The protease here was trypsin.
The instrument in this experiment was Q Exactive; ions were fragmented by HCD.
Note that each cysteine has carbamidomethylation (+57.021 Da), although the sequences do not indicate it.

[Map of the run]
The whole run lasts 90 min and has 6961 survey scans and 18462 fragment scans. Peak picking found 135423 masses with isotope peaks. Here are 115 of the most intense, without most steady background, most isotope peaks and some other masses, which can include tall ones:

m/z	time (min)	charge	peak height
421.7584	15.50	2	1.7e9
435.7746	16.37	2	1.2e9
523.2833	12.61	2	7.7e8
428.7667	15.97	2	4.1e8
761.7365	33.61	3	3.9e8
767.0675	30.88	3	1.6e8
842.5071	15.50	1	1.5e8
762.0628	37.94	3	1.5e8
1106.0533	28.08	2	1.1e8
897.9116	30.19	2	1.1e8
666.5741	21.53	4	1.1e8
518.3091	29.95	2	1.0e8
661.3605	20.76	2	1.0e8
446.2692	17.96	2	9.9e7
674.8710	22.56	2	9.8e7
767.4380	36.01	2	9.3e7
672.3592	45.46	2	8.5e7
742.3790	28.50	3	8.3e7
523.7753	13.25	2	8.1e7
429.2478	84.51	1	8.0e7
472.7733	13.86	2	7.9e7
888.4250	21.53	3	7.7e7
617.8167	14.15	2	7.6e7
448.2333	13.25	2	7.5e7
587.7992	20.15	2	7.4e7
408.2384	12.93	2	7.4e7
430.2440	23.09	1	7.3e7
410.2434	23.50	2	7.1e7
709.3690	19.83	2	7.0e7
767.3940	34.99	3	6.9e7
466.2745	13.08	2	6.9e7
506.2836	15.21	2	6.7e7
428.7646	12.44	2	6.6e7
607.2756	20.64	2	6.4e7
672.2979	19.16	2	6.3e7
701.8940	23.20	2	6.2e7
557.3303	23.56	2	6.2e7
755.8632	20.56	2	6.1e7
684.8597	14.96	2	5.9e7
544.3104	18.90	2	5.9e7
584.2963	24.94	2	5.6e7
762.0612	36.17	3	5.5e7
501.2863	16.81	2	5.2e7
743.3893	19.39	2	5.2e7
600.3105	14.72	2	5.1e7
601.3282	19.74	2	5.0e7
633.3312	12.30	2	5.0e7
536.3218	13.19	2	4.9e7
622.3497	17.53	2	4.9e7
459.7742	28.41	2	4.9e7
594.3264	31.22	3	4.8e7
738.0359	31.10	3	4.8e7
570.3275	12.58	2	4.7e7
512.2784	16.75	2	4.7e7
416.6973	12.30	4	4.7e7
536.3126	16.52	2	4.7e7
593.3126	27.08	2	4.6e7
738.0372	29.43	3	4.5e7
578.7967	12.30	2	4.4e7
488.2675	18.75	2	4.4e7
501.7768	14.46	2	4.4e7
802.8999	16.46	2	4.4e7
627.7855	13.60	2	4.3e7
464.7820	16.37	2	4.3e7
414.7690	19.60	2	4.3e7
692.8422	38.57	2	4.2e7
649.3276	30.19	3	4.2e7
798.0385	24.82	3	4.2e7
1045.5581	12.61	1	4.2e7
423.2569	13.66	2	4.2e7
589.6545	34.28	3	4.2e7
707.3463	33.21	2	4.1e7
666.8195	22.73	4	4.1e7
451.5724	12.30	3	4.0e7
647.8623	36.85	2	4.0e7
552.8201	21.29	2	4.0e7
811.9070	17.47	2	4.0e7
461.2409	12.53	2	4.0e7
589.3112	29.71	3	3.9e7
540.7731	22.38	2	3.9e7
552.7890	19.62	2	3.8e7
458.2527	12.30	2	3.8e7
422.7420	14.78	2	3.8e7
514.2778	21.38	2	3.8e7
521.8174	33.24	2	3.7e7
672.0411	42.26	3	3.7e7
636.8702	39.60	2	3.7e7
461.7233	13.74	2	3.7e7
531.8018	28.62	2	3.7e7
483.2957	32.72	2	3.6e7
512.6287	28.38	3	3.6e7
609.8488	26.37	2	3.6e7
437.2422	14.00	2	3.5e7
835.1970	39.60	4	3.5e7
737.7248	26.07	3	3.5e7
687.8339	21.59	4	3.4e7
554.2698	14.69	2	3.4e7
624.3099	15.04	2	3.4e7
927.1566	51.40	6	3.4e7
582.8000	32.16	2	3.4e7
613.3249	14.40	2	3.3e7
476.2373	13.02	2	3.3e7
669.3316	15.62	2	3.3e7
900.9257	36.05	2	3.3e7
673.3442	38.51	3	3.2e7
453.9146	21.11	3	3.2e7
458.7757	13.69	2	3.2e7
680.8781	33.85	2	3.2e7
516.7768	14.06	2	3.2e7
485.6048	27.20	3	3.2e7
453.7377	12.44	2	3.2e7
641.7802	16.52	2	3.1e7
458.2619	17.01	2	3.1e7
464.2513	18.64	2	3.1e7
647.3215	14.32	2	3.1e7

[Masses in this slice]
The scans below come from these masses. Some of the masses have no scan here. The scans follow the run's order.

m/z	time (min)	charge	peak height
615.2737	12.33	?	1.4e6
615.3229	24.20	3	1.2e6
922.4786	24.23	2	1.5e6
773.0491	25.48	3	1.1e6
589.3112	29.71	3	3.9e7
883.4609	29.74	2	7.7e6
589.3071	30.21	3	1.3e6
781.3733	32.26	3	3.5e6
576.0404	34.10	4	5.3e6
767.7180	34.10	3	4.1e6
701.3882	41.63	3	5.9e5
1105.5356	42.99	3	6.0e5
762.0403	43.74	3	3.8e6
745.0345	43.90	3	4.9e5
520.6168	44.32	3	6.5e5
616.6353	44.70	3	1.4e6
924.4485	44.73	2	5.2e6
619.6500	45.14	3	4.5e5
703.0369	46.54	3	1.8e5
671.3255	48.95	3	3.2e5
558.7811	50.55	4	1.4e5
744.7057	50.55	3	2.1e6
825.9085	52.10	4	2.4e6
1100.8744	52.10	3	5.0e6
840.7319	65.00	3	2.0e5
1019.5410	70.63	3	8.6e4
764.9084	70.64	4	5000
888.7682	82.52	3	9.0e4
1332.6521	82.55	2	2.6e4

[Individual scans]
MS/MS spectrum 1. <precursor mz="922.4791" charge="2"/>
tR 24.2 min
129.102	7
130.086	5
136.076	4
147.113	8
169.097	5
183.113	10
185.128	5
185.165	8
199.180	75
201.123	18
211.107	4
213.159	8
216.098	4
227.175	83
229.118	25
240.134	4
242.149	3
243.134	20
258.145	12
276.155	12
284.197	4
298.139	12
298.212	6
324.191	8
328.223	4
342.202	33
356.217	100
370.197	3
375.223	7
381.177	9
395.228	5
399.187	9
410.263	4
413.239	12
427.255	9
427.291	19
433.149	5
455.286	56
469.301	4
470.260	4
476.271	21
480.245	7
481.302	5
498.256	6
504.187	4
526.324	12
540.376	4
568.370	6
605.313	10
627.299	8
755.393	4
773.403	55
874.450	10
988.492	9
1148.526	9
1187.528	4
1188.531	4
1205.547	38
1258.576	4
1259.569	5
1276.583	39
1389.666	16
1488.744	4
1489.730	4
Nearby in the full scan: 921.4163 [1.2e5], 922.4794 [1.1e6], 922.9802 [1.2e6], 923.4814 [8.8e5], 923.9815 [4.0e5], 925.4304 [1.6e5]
Peak labels: 147.113: y1 | 276.155: y2 | 375.223: y3 | 476.271: y4 | 605.313: y5 | 773.403: y7 | 874.450: y8 | 988.492: y9 | 1148.526: y10 | 1205.547: y11 | 1276.583: y12 | 1389.666: y13 | 1488.744: y14 | 227.175: b2 | 356.217: b3 | 455.286: b4 | 568.370: b5 | 129.102: y1-H2O | 130.086: y1-NH3 | 258.145: y2-H2O | 755.393: y7-H2O | 1187.528: y11-H2O | 1258.576: y12-H2O | 199.180: a2 | 328.223: a3 | 427.291: a4 | 540.376: a5 | 169.097: int PA | 183.113: int TV-H2O | 185.128: int IA | 185.165: int VI-CO | 201.123: int TV | 211.107: int EV-H2O | 213.159: int VI | 216.098: int NT | 229.118: int EV | 242.149: int IAG | 243.134: int IE | 284.197: int VIA | 298.139: int PAE | 324.191: int IEV-H2O | 342.202: int IEV | 399.187: int TPAE | 413.239: int EVIA | 433.149: int GCNT | 498.256: int PAETV | 627.299: int PAETVE | 1188.531: y11-H2O+i | 1259.569: y12-H2O+i
First choice: LIEVIAGCNTPAETVEK
Assignment confidence: 99%
Other contenders: n/a

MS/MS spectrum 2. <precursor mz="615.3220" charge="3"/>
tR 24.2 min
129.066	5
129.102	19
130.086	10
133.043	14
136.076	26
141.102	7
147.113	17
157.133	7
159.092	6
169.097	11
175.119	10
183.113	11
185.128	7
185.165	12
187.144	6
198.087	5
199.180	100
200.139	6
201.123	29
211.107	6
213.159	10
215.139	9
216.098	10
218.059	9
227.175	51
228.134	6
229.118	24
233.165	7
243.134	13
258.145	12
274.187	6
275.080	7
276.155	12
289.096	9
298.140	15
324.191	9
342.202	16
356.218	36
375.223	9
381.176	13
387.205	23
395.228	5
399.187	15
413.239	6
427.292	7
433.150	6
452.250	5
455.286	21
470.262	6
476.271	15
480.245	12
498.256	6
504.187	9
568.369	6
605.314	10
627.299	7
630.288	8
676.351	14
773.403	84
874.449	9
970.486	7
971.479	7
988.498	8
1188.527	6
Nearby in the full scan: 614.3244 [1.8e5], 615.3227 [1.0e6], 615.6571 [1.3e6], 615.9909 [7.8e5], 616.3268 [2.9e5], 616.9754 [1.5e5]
The same neutral mass as scan 1, at another charge and at about the same time. Recurring here: scan 1's y1, y2, y3, y4, y5, y7, y8 and y9.
Peak labels: 147.113: y1 | 276.155: y2 | 375.223: y3 | 476.271: y4 | 605.314: y5 | 676.351: y6 | 773.403: y7 | 387.205: y7(2+) | 874.449: y8 | 988.498: y9 | 227.175: b2 | 356.218: b3 | 455.286: b4 | 568.369: b5 | 129.102: y1-H2O | 130.086: y1-NH3 | 258.145: y2-H2O | 1188.527: y11-NH3 | 199.180: a2 | 427.292: a4 | 129.066: int AG | 141.102: int PA-CO | 157.133: int IA-CO | 169.097: int PA | 183.113: int TV-H2O | 185.128: int IA | 185.165: int VI-CO | 198.087: int NT-H2O | 201.123: int TV | 211.107: int EV-H2O | 213.159: int VI | 215.139: int IE-CO | 216.098: int NT | 218.059: int GC | 229.118: int EV | 243.134: int IE | 275.080: int CN | 289.096: int AGC | 298.140: int PAE | 324.191: int IEV-H2O | 342.202: int IEV | 399.187: int TPAE | 413.239: int EVIA | 433.150: int GCNT | 498.256: int PAETV | 627.299: int PAETVE | 133.043: imm. C(cam)
First choice: LIEVIAGCNTPAETVEK
Assignment confidence: 99%
Other contenders: n/a

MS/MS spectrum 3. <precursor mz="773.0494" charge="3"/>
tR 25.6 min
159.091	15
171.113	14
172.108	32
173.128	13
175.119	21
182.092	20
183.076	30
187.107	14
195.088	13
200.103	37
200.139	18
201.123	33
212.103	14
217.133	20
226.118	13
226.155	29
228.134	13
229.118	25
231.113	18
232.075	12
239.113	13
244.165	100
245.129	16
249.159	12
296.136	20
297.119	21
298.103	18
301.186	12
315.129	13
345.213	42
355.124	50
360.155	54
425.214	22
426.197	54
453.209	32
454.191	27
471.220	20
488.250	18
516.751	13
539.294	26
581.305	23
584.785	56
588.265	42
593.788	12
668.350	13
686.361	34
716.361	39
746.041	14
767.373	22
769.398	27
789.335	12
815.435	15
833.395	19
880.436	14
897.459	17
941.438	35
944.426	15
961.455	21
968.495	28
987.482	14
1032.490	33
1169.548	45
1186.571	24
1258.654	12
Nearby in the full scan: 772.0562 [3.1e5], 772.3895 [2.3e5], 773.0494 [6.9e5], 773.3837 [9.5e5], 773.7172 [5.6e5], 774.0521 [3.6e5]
Peak labels: 244.165: y2 | 345.213: y3 | 539.294: y5 | 686.361: y6 | 833.395: y7 | 961.455: y8 | 1032.490: y9 | 516.751: y9(2+) | 200.103: b2 | 315.129: b3 | 471.220: b5 | 1186.571: b11 | 593.788: b11(2+) | 226.155: y2-H2O | 668.350: y6-H2O | 769.398: y7-CH4SO | 897.459: y8-CH4SO | 944.426: y8-NH3 | 968.495: y9-CH4SO | 182.092: b2-H2O | 183.076: b2-NH3 | 297.119: b3-H2O | 298.103: b3-NH3 | 355.124: b4-NH3 | 453.209: b5-H2O | 454.191: b5-NH3 | 581.305: b6-H2O | 941.438: b9-NH3 | 1169.548: b11-NH3 | 584.785: b11-H2O(2+) | 172.108: a2 | 767.373: prec-NH3(3+) | 171.113: int VA | 195.088: int GH | 201.123: int DL-CO | 217.133: int PF-CO | 229.118: int DL | 239.113: int HT | 245.129: int PF | 296.136: int GHT | 360.155: int PFD | 488.250: int KPFD | 588.265: int PFDLD
First choice: QADGVKPFDLDVAQM(ox)FGHTPK
Assignment confidence: 99%
Other contenders: n/a

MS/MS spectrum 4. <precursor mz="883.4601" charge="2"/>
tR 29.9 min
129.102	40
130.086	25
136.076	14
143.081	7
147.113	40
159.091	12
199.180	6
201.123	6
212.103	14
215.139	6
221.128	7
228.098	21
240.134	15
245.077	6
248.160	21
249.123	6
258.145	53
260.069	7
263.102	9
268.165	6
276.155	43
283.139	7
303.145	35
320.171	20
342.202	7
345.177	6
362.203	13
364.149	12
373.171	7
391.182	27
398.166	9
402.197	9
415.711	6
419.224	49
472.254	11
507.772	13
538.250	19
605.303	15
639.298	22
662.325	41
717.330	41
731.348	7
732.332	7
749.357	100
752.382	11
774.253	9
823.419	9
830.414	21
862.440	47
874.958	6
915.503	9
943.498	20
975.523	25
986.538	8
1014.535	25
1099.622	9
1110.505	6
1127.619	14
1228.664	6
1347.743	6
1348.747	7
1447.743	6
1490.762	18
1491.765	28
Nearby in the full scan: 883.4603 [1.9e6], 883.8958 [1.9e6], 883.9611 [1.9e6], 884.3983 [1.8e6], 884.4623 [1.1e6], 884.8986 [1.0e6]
Peak labels: 147.113: y1 | 276.155: y2 | 391.182: y3 | 538.250: y4 | 639.298: y5 | 752.382: y6 | 823.419: y7 | 320.171: b2 | 717.330: b6 | 830.414: b7 | 415.711: b7(2+) | 943.498: b8 | 472.254: b8(2+) | 1014.535: b9 | 507.772: b9(2+) | 1127.619: b10 | 1228.664: b11 | 1490.762: b13 | 129.102: y1-H2O | 130.086: y1-NH3 | 258.145: y2-H2O | 373.171: y3-H2O | 303.145: b2-NH3 | 915.503: a8 | 986.538: a9 | 1099.622: a10 | 212.103: int PN | 215.139: int LT | 221.128: int TF-CO | 245.077: int DE | 249.123: int TF | 263.102: int FD | 283.139: int PNA | 342.202: int DII | 364.149: int TFD | 398.166: int PNAD | 136.076: imm. Y | 1491.765: b13+i
First choice: YRPNADIIALTFDEK
Assignment confidence: 99%
Other contenders: n/a

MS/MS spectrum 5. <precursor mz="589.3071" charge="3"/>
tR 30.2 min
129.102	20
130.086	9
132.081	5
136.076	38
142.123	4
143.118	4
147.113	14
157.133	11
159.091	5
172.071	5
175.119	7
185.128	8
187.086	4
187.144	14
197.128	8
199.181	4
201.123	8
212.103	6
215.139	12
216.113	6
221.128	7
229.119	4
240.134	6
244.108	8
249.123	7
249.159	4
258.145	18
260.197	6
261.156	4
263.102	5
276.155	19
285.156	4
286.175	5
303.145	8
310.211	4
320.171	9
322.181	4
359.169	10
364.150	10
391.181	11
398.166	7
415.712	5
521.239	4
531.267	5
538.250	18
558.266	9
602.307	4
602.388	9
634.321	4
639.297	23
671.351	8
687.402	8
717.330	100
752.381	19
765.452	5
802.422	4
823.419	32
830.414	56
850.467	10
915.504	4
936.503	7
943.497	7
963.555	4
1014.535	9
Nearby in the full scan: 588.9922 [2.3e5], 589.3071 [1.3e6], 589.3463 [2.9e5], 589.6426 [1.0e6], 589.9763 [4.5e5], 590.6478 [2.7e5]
Same neutral mass as scan 4, in a different charge state and at about the same time. The peaks in common include scan 4's b9, y1, y2, y3, y4, y5, y6 and y7.
Peak labels: 147.113: y1 | 276.155: y2 | 391.181: y3 | 538.250: y4 | 639.297: y5 | 752.381: y6 | 823.419: y7 | 936.503: y8 | 320.171: b2 | 531.267: b4 | 602.307: b5 | 717.330: b6 | 359.169: b6(2+) | 830.414: b7 | 415.712: b7(2+) | 943.497: b8 | 1014.535: b9 | 129.102: y1-H2O | 130.086: y1-NH3 | 258.145: y2-H2O | 303.145: b2-NH3 | 802.422: a7 | 915.504: a8 | 157.133: int IA-CO | 185.128: int IA | 187.144: int LT-CO | 197.128: int LT-H2O | 201.123: int DI-CO | 212.103: int PN | 215.139: int LT | 221.128: int TF-CO | 229.119: int DI | 249.123: int TF | 263.102: int FD | 286.175: int ALT | 364.150: int TFD | 398.166: int PNAD | 136.076: imm. Y
First choice: YRPNADIIALTFDEK
Assignment confidence: 99%
Other contenders: n/a

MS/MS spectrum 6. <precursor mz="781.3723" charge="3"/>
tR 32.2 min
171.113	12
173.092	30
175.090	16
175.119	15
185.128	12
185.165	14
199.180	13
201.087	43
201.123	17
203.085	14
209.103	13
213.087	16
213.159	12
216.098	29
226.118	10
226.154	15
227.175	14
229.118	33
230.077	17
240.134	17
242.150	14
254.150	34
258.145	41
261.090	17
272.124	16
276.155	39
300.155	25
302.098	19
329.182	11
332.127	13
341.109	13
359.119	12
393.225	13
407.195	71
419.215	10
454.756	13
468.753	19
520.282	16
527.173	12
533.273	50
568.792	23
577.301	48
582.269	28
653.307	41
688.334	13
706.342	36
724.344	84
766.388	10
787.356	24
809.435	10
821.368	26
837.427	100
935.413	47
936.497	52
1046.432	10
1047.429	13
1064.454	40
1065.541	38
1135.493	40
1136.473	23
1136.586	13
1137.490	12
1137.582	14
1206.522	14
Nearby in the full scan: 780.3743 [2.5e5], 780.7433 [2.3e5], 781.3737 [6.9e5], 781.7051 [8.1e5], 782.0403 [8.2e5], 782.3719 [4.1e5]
Peak labels: 276.155: y2 | 407.195: y3 | 520.282: y4 | 577.301: y5 | 706.342: y6 | 821.368: y7 | 935.413: y8 | 1064.454: y9 | 1135.493: y10 | 1206.522: y11 | 203.085: b2 | 332.127: b3 | 582.269: b5 | 653.307: b6 | 724.344: b7 | 837.427: b8 | 419.215: b8(2+) | 936.497: b9 | 468.753: b9(2+) | 1065.541: b10 | 533.273: b10(2+) | 568.792: b11(2+) | 258.145: y2-H2O | 688.334: y6-H2O | 1047.429: y9-NH3 | 175.090: a2 | 809.435: a8 | 171.113: int GL | 173.092: int EA-CO | 185.128: int AL | 185.165: int LV-CO | 201.087: int EA | 201.123: int VE-CO | 209.103: int HA | 213.159: int LV | 229.118: int VE | 230.077: int ND | 261.090: int ME | 272.124: int EAA | 300.155: int VEA | 302.098: int DEG | 341.109: int END-H2O | 359.119: int END | 393.225: int LHAA
First choice: AMELHAALVEAAAENDEGLMEK
Assignment confidence: 99%
Other contenders: n/a

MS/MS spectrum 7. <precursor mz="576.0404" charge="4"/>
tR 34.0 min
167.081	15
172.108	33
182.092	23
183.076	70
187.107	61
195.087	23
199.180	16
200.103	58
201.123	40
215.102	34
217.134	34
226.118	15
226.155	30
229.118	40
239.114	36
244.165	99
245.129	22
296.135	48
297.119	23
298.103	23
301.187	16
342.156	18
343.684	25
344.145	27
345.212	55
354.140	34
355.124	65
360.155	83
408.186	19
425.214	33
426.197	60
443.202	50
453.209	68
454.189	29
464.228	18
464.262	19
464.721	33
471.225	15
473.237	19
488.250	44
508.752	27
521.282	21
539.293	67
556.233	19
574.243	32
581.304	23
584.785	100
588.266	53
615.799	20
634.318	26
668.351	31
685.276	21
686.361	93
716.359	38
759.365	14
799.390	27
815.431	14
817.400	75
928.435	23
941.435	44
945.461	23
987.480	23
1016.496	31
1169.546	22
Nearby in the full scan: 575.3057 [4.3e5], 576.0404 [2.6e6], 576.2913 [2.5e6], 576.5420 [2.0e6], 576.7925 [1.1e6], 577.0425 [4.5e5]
Relative to scan 3, this peptide measures about 15.99 Da lighter. The peaks in common include that scan's b2, y2, y3, y5 and y6. Shifted by that mass, divided by the ion's charge: that scan's y7 to 817.400, y8 to 945.461, y9 to 1016.496, y9(2+) to 508.752.
Peak labels: 244.165: y2 | 345.212: y3 | 539.293: y5 | 686.361: y6 | 343.684: y6(2+) | 817.400: y7 | 945.461: y8 | 473.237: y8(2+) | 1016.496: y9 | 508.752: y9(2+) | 615.799: y11(2+) | 200.103: b2 | 226.155: y2-H2O | 464.262: y4-H2O | 521.282: y5-H2O | 668.351: y6-H2O | 799.390: y7-H2O | 928.435: y8-NH3 | 464.228: y8-H2O(2+) | 464.721: y8-NH3(2+) | 182.092: b2-H2O | 183.076: b2-NH3 | 297.119: b3-H2O | 298.103: b3-NH3 | 354.140: b4-H2O | 355.124: b4-NH3 | 453.209: b5-H2O | 454.189: b5-NH3 | 581.304: b6-H2O | 941.435: b9-NH3 | 1169.546: b11-NH3 | 584.785: b11-H2O(2+) | 634.318: b12-H2O(2+) | 172.108: a2 | 187.107: int DV-CO | 195.087: int GH | 201.123: int DL-CO | 215.102: int DV | 217.134: int PF-CO | 229.118: int DL | 239.114: int HT | 245.129: int PF | 296.135: int GHT | 342.156: int FGH | 344.145: int DLD | 360.155: int PFD | 443.202: int FGHT | 488.250: int KPFD | 588.266: int PFDLD
First choice: QADGVKPFDLDVAQMFGHTPK
Assignment confidence: 99%
Other contenders: n/a

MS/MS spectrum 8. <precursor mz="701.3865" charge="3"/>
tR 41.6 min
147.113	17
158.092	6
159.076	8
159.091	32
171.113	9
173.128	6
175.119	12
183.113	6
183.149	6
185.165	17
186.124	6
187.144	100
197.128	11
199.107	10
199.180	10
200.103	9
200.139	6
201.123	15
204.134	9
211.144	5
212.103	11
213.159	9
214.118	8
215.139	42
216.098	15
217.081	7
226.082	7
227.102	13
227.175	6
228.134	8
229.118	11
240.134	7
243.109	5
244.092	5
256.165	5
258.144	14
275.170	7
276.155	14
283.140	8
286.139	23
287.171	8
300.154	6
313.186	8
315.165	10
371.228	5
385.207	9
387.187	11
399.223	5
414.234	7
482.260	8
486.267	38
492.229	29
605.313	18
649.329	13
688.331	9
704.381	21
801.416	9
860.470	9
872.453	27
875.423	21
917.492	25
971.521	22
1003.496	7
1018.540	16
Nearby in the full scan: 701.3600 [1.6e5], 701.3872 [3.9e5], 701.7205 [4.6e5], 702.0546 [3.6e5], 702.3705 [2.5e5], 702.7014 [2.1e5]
Peak labels: 147.113: y1 | 276.155: y2 | 492.229: y4 | 605.313: y5 | 704.381: y6 | 860.470: y8 | 917.492: y9 | 1018.540: y10 | 200.139: b2 | 688.331: b6 | 801.416: b7 | 872.453: b8 | 971.521: b9 | 486.267: b9(2+) | 258.144: y2-H2O | 387.187: y3-H2O | 183.113: b2-NH3 | 214.118: int GGV | 216.098: int TGG | 256.165: int GVV | 300.154: int DIA | 313.186: int GGVV | 315.165: int TGGV | 371.228: int VLTG | 399.223: int DIAV
First choice: KAMLEDIAVLTGGVVISEEK
Assignment confidence: 99%
Other contenders: n/a

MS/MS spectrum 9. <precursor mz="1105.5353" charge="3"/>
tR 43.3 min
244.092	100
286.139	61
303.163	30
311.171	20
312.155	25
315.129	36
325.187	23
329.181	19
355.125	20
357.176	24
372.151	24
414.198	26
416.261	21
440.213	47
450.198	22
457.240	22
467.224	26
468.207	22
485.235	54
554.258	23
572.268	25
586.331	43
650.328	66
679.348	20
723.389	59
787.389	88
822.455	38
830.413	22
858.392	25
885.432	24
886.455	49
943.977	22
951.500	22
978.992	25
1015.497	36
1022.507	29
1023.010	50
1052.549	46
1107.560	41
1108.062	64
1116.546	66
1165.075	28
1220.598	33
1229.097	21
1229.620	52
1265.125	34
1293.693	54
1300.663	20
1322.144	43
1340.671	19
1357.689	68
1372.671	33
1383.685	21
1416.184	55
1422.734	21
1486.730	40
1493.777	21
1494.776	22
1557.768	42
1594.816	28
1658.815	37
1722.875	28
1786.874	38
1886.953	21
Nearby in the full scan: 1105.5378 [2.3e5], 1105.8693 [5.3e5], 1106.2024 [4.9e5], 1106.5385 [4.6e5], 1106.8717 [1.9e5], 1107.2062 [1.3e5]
Peak labels: no ion series assigned
First choice: none found

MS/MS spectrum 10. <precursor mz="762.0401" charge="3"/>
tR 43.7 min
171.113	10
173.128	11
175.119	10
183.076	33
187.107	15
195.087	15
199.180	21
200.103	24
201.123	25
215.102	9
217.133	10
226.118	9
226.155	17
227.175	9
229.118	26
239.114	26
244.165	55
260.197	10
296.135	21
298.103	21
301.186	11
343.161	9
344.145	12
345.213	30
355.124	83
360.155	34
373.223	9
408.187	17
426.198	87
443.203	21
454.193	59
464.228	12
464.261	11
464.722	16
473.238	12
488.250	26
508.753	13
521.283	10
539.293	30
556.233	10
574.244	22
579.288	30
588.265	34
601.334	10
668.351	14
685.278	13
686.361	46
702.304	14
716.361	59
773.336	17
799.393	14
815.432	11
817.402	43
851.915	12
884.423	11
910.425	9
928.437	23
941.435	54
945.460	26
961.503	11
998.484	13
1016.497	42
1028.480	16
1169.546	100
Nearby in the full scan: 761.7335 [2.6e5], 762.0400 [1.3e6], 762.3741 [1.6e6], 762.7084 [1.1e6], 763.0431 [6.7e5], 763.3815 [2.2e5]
Against scan 7, this peptide measures about 17.03 Da lighter. Recurring here: scan 7's y3, y5, y6, y7, y8, y8(2+), y9 and y9(2+).
Peak labels: 244.165: y2 | 345.213: y3 | 539.293: y5 | 686.361: y6 | 817.402: y7 | 945.460: y8 | 473.238: y8(2+) | 1016.497: y9 | 508.753: y9(2+) | 851.915: y15(2+) | 183.076: b2 | 298.103: b3 | 355.124: b4 | 454.193: b5 | 941.435: b9 | 1169.546: b11 | 226.155: y2-H2O | 464.261: y4-H2O | 521.283: y5-H2O | 668.351: y6-H2O | 799.393: y7-H2O | 928.437: y8-NH3 | 464.228: y8-H2O(2+) | 464.722: y8-NH3(2+) | 998.484: y9-H2O | 426.198: a5 | 171.113: int VA | 187.107: int DV-CO | 195.087: int GH | 200.103: int AQ | 201.123: int DL-CO | 215.102: int DV | 229.118: int DL | 239.114: int HT | 296.135: int GHT | 343.161: int ADGV | 344.145: int DLD | 360.155: int PFD | 373.223: int KPF | 443.203: int FGHT | 488.250: int KPFD | 588.265: int PFDLD
First choice: (pyro)-QADGVKPFDLDVAQMFGHTPK
Assignment confidence: 99%
Other contenders: n/a

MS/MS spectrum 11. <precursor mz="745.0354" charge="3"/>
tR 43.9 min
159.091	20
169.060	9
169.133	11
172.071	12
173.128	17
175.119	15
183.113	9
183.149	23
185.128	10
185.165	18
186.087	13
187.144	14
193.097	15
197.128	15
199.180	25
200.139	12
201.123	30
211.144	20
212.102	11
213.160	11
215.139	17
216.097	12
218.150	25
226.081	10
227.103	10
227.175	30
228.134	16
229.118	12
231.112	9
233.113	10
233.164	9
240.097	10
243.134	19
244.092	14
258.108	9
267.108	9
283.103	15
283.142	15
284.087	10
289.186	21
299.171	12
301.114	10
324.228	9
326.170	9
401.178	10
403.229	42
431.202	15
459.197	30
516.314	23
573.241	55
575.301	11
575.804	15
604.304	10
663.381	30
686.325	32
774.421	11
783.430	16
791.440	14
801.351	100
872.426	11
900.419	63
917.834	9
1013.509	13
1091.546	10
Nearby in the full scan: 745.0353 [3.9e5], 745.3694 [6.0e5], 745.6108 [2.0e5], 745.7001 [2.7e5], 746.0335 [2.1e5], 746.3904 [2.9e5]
Peak labels: no ion series assigned
First choice: unknown

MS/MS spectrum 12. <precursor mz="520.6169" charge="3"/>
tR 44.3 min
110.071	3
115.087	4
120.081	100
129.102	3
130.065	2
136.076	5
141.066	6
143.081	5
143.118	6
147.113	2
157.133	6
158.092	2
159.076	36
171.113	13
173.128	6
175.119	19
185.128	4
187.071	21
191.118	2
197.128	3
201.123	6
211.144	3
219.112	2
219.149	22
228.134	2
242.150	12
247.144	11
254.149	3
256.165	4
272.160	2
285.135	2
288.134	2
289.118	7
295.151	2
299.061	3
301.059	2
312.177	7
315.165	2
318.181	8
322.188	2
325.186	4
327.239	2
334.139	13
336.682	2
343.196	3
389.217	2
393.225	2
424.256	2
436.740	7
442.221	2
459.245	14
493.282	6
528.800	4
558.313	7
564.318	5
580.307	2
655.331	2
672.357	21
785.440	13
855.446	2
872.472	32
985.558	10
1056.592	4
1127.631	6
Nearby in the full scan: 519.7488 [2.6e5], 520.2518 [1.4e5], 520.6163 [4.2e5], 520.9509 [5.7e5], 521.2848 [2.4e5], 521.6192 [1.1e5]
Peak labels: 175.119: y1 | 312.177: y2 | 459.245: y3 | 558.313: y4 | 672.357: y5 | 336.682: y5(2+) | 785.440: y6 | 393.225: y6(2+) | 872.472: y7 | 436.740: y7(2+) | 985.558: y8 | 493.282: y8(2+) | 1056.592: y9 | 528.800: y9(2+) | 1127.631: y10 | 564.318: y10(2+) | 187.071: b2 | 334.139: b3 | 158.092: y1-NH3 | 295.151: y2-NH3 | 442.221: y3-NH3 | 655.331: y5-NH3 | 855.446: y7-NH3 | 159.076: a2 | 115.087: int AA-CO | 143.081: int AA | 143.118: int VA-CO | 157.133: int AL-CO | 171.113: int VA | 173.128: int LS-CO | 185.128: int AL | 191.118: int AF-CO | 201.123: int LS | 219.112: int AF | 219.149: int FV-CO | 228.134: int LN | 242.150: int VAA | 247.144: int FV | 254.149: int ALS-H2O | 256.165: int AAL | 272.160: int ALS | 285.135: int FH | 315.165: int SLN | 318.181: int AFV | 343.196: int AALS | 389.217: int AFVA | 110.071: imm. H | 120.081: imm. F
First choice: DAFVAALSLNVFHR
Assignment confidence: 99%
Other contenders: n/a

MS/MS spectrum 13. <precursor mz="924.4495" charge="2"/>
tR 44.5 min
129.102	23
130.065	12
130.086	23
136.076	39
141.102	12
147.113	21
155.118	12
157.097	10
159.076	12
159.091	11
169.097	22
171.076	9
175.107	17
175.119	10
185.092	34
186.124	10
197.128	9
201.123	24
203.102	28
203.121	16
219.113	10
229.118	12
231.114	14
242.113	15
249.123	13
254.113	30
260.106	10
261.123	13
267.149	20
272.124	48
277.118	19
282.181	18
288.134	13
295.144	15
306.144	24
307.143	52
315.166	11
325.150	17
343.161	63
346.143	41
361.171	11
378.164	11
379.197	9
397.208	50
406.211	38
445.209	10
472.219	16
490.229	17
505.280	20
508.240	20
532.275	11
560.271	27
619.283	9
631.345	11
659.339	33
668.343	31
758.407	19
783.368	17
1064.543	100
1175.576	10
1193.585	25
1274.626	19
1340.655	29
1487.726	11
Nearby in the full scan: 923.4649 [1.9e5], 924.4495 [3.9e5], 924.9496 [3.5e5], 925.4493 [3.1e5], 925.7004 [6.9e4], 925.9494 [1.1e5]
Peak labels: 147.113: y1 | 307.143: y2 | 406.211: y3 | 505.280: y4 | 668.343: y5 | 783.368: y6 | 1064.543: y9 | 1193.585: y10 | 1340.655: y11 | 1487.726: y12 | 203.102: b2 | 361.171: b4 | 508.240: b5 | 129.102: y1-H2O | 130.086: y1-NH3 | 1175.576: y10-H2O | 185.092: b2-H2O | 272.124: b3-H2O | 343.161: b4-H2O | 490.229: b5-H2O | 175.107: a2 | 141.102: int PA-CO | 159.076: int SA | 169.097: int PA | 201.123: int LD-CO | 219.113: int AF | 229.118: int LD | 249.123: int FE-CO | 260.106: int VC | 267.149: int FF-CO | 277.118: int FE | 282.181: int PAL | 288.134: int SAF-H2O | 295.144: int FF | 306.144: int SAF | 378.164: int DYV | 397.208: int PALD | 445.209: int FEPA | 560.271: int PALDY | 659.339: int PALDYV | 136.076: imm. Y
First choice: TTSAFFEPALDYVVCK
Assignment confidence: 99%
Other contenders: n/a

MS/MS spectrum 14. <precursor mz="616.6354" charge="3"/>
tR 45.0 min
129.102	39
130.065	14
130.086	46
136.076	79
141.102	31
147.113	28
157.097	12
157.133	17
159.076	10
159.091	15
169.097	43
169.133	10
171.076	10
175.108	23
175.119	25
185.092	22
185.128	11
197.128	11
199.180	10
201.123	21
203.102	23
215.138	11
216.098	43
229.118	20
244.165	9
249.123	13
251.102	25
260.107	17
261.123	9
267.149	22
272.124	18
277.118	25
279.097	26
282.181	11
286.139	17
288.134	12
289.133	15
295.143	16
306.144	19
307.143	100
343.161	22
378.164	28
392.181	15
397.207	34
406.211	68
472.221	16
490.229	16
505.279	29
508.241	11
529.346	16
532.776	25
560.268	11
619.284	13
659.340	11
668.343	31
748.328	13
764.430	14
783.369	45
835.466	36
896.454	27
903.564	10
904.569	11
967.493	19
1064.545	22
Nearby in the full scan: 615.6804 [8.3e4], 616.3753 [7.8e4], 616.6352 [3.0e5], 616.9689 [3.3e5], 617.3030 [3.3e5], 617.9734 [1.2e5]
Same neutral mass as scan 13, in a different charge state and at about the same time. The peaks in common include scan 13's b5, y1, y2, y3, y4, y5, y6 and y9.
Peak labels: 147.113: y1 | 307.143: y2 | 406.211: y3 | 505.279: y4 | 668.343: y5 | 783.369: y6 | 896.454: y7 | 967.493: y8 | 1064.545: y9 | 532.776: y9(2+) | 203.102: b2 | 508.241: b5 | 129.102: y1-H2O | 130.086: y1-NH3 | 289.133: y2-H2O | 185.092: b2-H2O | 272.124: b3-H2O | 343.161: b4-H2O | 490.229: b5-H2O | 175.108: a2 | 141.102: int PA-CO | 157.133: int AL-CO | 159.076: int SA | 169.097: int PA | 185.128: int AL | 201.123: int LD-CO | 229.118: int LD | 249.123: int FE-CO | 251.102: int DY-CO | 260.107: int VC | 267.149: int FF-CO | 277.118: int FE | 279.097: int DY | 282.181: int PAL | 288.134: int SAF-H2O | 295.143: int FF | 306.144: int SAF | 378.164: int DYV | 392.181: int LDY | 397.207: int PALD | 560.268: int PALDY | 659.340: int PALDYV | 136.076: imm. Y
First choice: TTSAFFEPALDYVVCK
Assignment confidence: 99%
Other contenders: n/a

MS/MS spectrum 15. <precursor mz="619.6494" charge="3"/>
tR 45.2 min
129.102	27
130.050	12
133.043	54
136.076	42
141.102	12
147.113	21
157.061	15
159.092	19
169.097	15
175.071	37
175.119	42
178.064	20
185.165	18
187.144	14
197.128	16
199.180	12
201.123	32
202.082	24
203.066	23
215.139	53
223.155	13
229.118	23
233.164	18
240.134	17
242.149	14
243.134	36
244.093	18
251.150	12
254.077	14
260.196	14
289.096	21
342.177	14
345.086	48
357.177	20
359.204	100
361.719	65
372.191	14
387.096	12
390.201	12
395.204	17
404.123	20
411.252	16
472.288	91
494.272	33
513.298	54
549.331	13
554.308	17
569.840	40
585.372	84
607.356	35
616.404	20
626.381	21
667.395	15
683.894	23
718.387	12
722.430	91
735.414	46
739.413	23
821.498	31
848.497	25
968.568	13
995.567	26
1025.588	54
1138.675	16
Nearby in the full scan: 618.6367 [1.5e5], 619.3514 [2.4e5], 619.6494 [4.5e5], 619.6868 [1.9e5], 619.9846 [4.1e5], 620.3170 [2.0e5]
Peak labels: 175.119: y1 | 359.204: y3 | 472.288: y4 | 585.372: y5 | 722.430: y6 | 361.719: y6(2+) | 821.498: y7 | 411.252: y7(2+) | 968.568: y8 | 1025.588: y9 | 513.298: y9(2+) | 1138.675: y10 | 569.840: y10(2+) | 626.381: y11(2+) | 683.894: y12(2+) | 203.066: b2 | 342.177: y3-NH3 | 739.413: y13-NH3(2+) | 345.086: b3-H2O | 175.071: a2 | 201.123: int DL-CO | 223.155: int HI-CO | 229.118: int DL | 244.093: int QD | 251.150: int HI | 289.096: int CQ | 357.177: int QDL | 404.123: int CQD | 133.043: imm. C(cam)
First choice: DSCQDLLGFVHIIPSR
Assignment confidence: 99%
Other contenders: n/a

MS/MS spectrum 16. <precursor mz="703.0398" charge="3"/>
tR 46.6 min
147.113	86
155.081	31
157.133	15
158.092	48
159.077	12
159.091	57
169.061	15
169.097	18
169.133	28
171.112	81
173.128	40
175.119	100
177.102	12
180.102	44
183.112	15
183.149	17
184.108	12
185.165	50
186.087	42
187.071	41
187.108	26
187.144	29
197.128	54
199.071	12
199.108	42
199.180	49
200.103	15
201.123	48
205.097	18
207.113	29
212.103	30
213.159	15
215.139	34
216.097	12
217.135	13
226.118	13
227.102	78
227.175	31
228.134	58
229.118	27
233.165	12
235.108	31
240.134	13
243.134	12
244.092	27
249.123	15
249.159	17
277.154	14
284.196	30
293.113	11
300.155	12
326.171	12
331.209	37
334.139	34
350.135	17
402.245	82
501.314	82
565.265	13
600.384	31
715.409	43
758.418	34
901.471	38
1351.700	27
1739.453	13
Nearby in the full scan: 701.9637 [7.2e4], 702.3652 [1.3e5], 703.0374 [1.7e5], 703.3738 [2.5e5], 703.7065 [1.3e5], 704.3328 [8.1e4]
Peak labels: no ion series assigned
First choice: not identified

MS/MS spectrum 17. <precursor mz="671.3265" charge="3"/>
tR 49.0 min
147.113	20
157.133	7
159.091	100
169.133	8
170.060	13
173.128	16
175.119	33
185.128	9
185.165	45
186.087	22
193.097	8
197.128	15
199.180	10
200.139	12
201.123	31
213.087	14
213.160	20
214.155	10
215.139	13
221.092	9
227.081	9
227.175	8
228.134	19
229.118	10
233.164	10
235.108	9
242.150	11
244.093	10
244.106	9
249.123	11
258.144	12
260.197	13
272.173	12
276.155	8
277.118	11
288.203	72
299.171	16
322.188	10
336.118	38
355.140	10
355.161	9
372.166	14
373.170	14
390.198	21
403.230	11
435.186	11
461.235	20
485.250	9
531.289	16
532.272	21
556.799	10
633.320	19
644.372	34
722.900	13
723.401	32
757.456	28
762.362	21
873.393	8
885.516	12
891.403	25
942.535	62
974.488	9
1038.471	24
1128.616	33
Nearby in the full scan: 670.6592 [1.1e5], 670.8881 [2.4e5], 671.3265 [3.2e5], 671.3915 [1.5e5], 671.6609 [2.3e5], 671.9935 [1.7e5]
Peak labels: 147.113: y1 | 276.155: y2 | 390.198: y3 | 461.235: y4 | 532.272: y5 | 633.320: y6 | 762.362: y7 | 891.403: y8 | 1038.471: y9 | 336.118: b3 | 435.186: b4 | 974.488: b9 | 258.144: y2-H2O | 373.170: y3-NH3 | 873.393: y8-H2O | 299.171: int IAN
First choice: DGYVQIANIFEETAANEK
Assignment confidence: 99%
Other contenders: n/a

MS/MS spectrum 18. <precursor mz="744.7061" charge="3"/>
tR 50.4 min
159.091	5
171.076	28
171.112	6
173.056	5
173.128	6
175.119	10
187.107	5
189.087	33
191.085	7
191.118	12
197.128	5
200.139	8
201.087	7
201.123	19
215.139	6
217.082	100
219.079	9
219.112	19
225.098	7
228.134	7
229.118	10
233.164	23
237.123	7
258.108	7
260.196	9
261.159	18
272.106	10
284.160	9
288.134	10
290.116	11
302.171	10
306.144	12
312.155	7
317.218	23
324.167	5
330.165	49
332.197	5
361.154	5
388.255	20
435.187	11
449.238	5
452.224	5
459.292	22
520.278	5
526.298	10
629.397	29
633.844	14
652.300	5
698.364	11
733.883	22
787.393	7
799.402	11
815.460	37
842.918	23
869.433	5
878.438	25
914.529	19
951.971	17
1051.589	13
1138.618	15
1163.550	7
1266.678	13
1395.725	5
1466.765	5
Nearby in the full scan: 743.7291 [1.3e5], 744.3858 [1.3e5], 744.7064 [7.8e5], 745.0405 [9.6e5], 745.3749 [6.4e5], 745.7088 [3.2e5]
Peak labels: 260.196: y2 | 317.218: y3 | 388.255: y4 | 459.292: y5 | 629.397: y7 | 815.460: y9 | 914.529: y10 | 1051.589: y11 | 526.298: y11(2+) | 1138.618: y12 | 1266.678: y14 | 633.844: y14(2+) | 1395.725: y15 | 698.364: y15(2+) | 1466.765: y16 | 733.883: y16(2+) | 799.402: y17(2+) | 842.918: y18(2+) | 878.438: y19(2+) | 951.971: y20(2+) | 217.082: b2 | 330.165: b3 | 869.433: y19-H2O(2+) | 312.155: b3-H2O | 189.087: a2 | 302.171: a3 | 171.112: int VA | 173.056: int DG | 191.085: int SM-CO | 191.118: int FA-CO | 201.087: int AE | 201.123: int DI-CO | 219.079: int SM | 219.112: int FA | 225.098: int SH | 229.118: int DI | 233.164: int IF-CO | 258.108: int AEG | 261.159: int IF | 272.106: int ASM-H2O | 288.134: int FAS-H2O | 290.116: int ASM | 306.144: int FAS | 324.167: int SHV | 332.197: int IFA | 361.154: int ASMA
First choice: TDIFASMAEGASHVADGIAAGIK
Assignment confidence: 99%
Other contenders: n/a

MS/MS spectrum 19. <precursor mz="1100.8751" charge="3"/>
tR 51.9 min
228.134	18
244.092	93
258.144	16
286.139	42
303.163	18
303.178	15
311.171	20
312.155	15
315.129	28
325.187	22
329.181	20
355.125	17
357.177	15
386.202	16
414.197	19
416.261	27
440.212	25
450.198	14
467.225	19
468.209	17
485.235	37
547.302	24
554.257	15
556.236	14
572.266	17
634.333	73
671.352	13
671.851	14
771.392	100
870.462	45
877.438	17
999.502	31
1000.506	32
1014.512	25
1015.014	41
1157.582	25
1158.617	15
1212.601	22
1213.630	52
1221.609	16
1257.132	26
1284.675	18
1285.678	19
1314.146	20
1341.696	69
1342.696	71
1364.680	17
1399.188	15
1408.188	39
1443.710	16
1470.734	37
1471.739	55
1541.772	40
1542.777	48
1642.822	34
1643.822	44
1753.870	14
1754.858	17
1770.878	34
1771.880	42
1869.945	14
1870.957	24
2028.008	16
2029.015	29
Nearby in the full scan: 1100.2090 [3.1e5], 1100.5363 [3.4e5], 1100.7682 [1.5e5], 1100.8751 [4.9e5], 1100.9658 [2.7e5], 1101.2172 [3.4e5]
Peak labels: 303.178: y2 | 416.261: y3 | 547.302: y4 | 634.333: y5 | 771.392: y6 | 386.202: y6(2+) | 870.462: y7 | 999.502: y8 | 1213.630: y10 | 1284.675: y11 | 1341.696: y12 | 671.352: y12(2+) | 1470.734: y13 | 1541.772: y14 | 1642.822: y15 | 1770.878: y16 | 1869.945: y17 | 286.139: b3 | 414.197: b4 | 485.235: b5 | 572.266: b6 | 467.225: b5-H2O | 468.209: b5-NH3 | 554.257: b6-H2O | 258.144: a3 | 228.134: int VQ | 244.092: int DQ | 311.171: int VQT-H2O | 315.129: int DQA | 329.181: int VQT | 357.177: int LDQ | 671.851: y12(2+)+i | 1000.506: y8+i | 1285.678: y11+i | 1342.696: y12+i | 1471.739: y13+i | 1542.777: y14+i | 1643.822: y15+i | 1771.880: y16+i | 1870.957: y17+i
First choice: GLDQASTNAQDGVSSVQTAEGALTEVHSMLQR
Assignment confidence: 90%
Other contenders: n/a

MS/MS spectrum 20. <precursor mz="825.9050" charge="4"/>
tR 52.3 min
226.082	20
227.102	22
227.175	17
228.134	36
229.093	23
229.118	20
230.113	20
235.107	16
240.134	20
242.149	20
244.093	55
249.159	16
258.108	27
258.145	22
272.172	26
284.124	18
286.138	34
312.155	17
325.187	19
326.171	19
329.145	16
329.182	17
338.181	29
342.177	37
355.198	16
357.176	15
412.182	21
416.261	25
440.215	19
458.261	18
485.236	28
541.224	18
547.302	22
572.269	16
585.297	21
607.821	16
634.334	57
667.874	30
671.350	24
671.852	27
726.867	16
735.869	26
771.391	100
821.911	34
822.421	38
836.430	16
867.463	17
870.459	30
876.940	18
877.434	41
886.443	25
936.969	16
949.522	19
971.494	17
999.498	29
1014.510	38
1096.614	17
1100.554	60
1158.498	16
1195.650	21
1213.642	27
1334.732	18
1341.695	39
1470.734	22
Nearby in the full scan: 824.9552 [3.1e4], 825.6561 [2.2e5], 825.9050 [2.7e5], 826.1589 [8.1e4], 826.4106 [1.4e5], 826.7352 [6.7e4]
Same neutral mass as scan 19, in a different charge state and at about the same time. Recurring here: scan 19's y5, y6, y7, y8, y10, y12, y12(2+) and y13.
Peak labels: 416.261: y3 | 547.302: y4 | 634.334: y5 | 771.391: y6 | 870.459: y7 | 999.498: y8 | 1100.554: y9 | 1213.642: y10 | 1341.695: y12 | 671.350: y12(2+) | 1470.734: y13 | 735.869: y13(2+) | 821.911: y15(2+) | 286.138: b3 | 485.236: b5 | 572.269: b6 | 1158.498: b12 | 726.867: y13-H2O(2+) | 876.940: y16-H2O(2+) | 877.434: y16-NH3(2+) | 258.145: a3 | 228.134: int VQ | 229.118: int LD | 230.113: int QT | 242.149: int LQ | 244.093: int DQ | 258.108: int AEG | 329.145: int AEGA | 329.182: int VQT | 357.176: int LDQ | 671.852: y12(2+)+i
First choice: GLDQASTNAQDGVSSVQTAEGALTEVHSMLQR
Assignment confidence: 90%
Other contenders: n/a

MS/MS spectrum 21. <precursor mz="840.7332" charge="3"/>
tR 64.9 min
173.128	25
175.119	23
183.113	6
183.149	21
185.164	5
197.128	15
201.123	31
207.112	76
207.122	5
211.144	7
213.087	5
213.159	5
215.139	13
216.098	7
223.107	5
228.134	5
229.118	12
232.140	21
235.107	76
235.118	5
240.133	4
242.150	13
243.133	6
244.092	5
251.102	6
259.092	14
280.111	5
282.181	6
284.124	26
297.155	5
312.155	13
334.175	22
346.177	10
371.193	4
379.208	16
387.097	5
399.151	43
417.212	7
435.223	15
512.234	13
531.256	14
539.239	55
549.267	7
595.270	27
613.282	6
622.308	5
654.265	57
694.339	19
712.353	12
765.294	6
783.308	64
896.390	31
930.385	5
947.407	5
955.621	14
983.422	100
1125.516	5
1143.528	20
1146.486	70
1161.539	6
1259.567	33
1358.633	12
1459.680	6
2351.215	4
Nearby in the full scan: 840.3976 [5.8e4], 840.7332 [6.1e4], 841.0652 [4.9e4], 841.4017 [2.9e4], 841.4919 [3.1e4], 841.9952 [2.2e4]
Peak labels: 175.119: y1 | 232.140: y2 | 379.208: y3 | 539.239: y4 | 654.265: y5 | 783.308: y6 | 896.390: y7 | 983.422: y8 | 1146.486: y9 | 1259.567: y10 | 1358.633: y11 | 1459.680: y12 | 235.107: b2 | 334.175: b3 | 435.223: b4 | 549.267: b5 | 947.407: b9 | 1161.539: b11 | 765.294: y6-H2O | 417.212: b4-H2O | 531.256: b5-H2O | 930.385: b9-NH3 | 1143.528: b11-H2O | 207.112: a2 | 173.128: int VT-CO | 183.113: int VT-H2O | 185.164: int VL-CO | 197.128: int LT-H2O | 201.123: int VT | 213.159: int VL | 215.139: int LT | 216.098: int TN | 223.107: int YS-CO | 229.118: int DL | 243.133: int IE | 251.102: int YS | 284.124: int PAD | 399.151: int PADD | 512.234: int PADDL | 613.282: int PADDLT
First choice: SFVTNPADDLTVLYSIEDCFGR isolated at M+1
Assignment confidence: 99%
Other contenders: n/a

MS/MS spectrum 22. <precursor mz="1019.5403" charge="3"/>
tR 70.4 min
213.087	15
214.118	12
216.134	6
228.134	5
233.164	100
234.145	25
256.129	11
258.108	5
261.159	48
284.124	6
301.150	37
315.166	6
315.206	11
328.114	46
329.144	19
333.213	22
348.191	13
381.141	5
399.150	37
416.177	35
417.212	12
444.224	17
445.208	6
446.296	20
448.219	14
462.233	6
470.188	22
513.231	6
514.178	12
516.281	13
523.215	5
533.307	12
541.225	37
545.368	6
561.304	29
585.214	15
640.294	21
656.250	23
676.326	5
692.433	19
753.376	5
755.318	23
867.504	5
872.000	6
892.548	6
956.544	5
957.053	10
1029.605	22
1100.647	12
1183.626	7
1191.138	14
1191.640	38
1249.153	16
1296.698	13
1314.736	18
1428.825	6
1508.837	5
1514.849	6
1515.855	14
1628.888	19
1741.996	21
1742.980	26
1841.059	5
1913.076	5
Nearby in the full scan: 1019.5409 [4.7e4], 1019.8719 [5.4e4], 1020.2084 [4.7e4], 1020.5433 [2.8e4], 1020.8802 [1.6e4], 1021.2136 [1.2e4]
Peak labels: 234.145: y2 | 333.213: y3 | 446.296: y4 | 545.368: y5 | 692.433: y6 | 892.548: y8 | 1029.605: y9 | 1100.647: y10 | 1314.736: y12 | 1514.849: y14 | 1628.888: y15 | 1741.996: y16 | 1841.059: y17 | 956.544: y18(2+) | 1191.138: y23(2+) | 261.159: b2 | 348.191: b3 | 462.233: b4 | 561.304: b5 | 676.326: b6 | 216.134: y2-H2O | 315.206: y3-H2O | 444.224: b4-H2O | 445.208: b4-NH3 | 233.164: a2 | 533.307: a5 | 213.087: int DP | 214.118: int NV | 228.134: int LN | 258.108: int DAA | 301.150: int SNV | 315.166: int ISN | 328.114: int DPD | 329.144: int NVD | 399.150: int PDDA | 416.177: int SNVD | 470.188: int PDDAA | 541.225: int PDDAAA | 957.053: y18(2+)+i | 1191.640: y23(2+)+i
First choice: FISNVDPDDAAAVLNSIDVAHSIFVLVSK
Assignment confidence: 99%
Other contenders: n/a

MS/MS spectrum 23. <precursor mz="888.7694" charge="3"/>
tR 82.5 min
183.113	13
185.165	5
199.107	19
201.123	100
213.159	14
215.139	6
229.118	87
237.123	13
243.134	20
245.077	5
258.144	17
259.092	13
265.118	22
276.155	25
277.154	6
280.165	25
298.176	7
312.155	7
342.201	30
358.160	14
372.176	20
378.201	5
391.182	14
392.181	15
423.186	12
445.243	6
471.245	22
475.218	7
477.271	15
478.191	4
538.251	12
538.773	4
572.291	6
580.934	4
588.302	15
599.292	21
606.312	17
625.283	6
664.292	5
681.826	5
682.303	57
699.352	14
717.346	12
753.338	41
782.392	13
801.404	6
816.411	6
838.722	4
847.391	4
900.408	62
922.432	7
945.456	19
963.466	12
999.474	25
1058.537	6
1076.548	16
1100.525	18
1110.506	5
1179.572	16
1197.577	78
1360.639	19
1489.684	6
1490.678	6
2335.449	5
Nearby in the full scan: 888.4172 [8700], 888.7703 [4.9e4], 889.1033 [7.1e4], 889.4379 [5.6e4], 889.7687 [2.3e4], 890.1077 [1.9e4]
Peak labels: 276.155: y2 | 391.182: y3 | 538.251: y4 | 625.283: y5 | 682.303: y6 | 753.338: y7 | 900.408: y8 | 999.474: y9 | 1100.525: y10 | 1197.577: y11 | 599.292: y11(2+) | 1360.639: y12 | 1489.684: y13 | 229.118: b2 | 342.201: b3 | 471.245: b4 | 699.352: b6 | 963.466: b8 | 1076.548: b9 | 258.144: y2-H2O | 664.292: y6-H2O | 1179.572: y11-H2O | 782.392: b7-H2O | 945.456: b8-H2O | 1058.537: b9-H2O | 201.123: a2 | 185.165: int LV-CO | 199.107: int PT | 213.159: int LV | 215.139: int LE-CO | 237.123: int TY-CO | 243.134: int LE | 245.077: int DE | 259.092: int EE | 265.118: int TY | 277.154: int YL | 280.165: int PTV-H2O | 298.176: int PTV | 358.160: int EEV | 372.176: int LEE | 378.201: int TYL | 392.181: int VEY | 445.243: int PTVF | 477.271: int VTYL | 1490.678: y13+i
First choice: DLLEEVTYLVEYPTVFAGSFDEK
Assignment confidence: 99%
Other contenders: n/a

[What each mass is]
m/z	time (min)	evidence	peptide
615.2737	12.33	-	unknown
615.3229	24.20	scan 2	LIEVIAGCNTPAETVEK
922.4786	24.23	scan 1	LIEVIAGCNTPAETVEK
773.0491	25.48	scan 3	QADGVKPFDLDVAQM(ox)FGHTPK
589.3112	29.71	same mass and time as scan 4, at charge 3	YRPNADIIALTFDEK
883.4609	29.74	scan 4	YRPNADIIALTFDEK
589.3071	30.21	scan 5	YRPNADIIALTFDEK
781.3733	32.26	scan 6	AMELHAALVEAAAENDEGLMEK
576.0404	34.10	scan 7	QADGVKPFDLDVAQMFGHTPK
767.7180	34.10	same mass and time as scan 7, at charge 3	QADGVKPFDLDVAQMFGHTPK
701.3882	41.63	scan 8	KAMLEDIAVLTGGVVISEEK
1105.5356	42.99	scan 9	unknown
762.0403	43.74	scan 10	(pyro)-QADGVKPFDLDVAQMFGHTPK
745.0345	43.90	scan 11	unknown
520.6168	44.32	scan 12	DAFVAALSLNVFHR
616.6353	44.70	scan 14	TTSAFFEPALDYVVCK
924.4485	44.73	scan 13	TTSAFFEPALDYVVCK
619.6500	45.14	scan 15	DSCQDLLGFVHIIPSR
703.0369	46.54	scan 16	unknown
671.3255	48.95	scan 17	DGYVQIANIFEETAANEK
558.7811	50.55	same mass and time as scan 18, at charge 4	TDIFASMAEGASHVADGIAAGIK
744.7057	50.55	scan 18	TDIFASMAEGASHVADGIAAGIK
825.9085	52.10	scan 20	GLDQASTNAQDGVSSVQTAEGALTEVHSMLQR
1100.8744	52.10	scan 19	GLDQASTNAQDGVSSVQTAEGALTEVHSMLQR
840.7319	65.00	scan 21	SFVTNPADDLTVLYSIEDCFGR isolated at M+1
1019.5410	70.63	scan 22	FISNVDPDDAAAVLNSIDVAHSIFVLVSK
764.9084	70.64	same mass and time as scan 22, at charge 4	FISNVDPDDAAAVLNSIDVAHSIFVLVSK
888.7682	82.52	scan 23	DLLEEVTYLVEYPTVFAGSFDEK
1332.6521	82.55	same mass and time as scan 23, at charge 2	DLLEEVTYLVEYPTVFAGSFDEK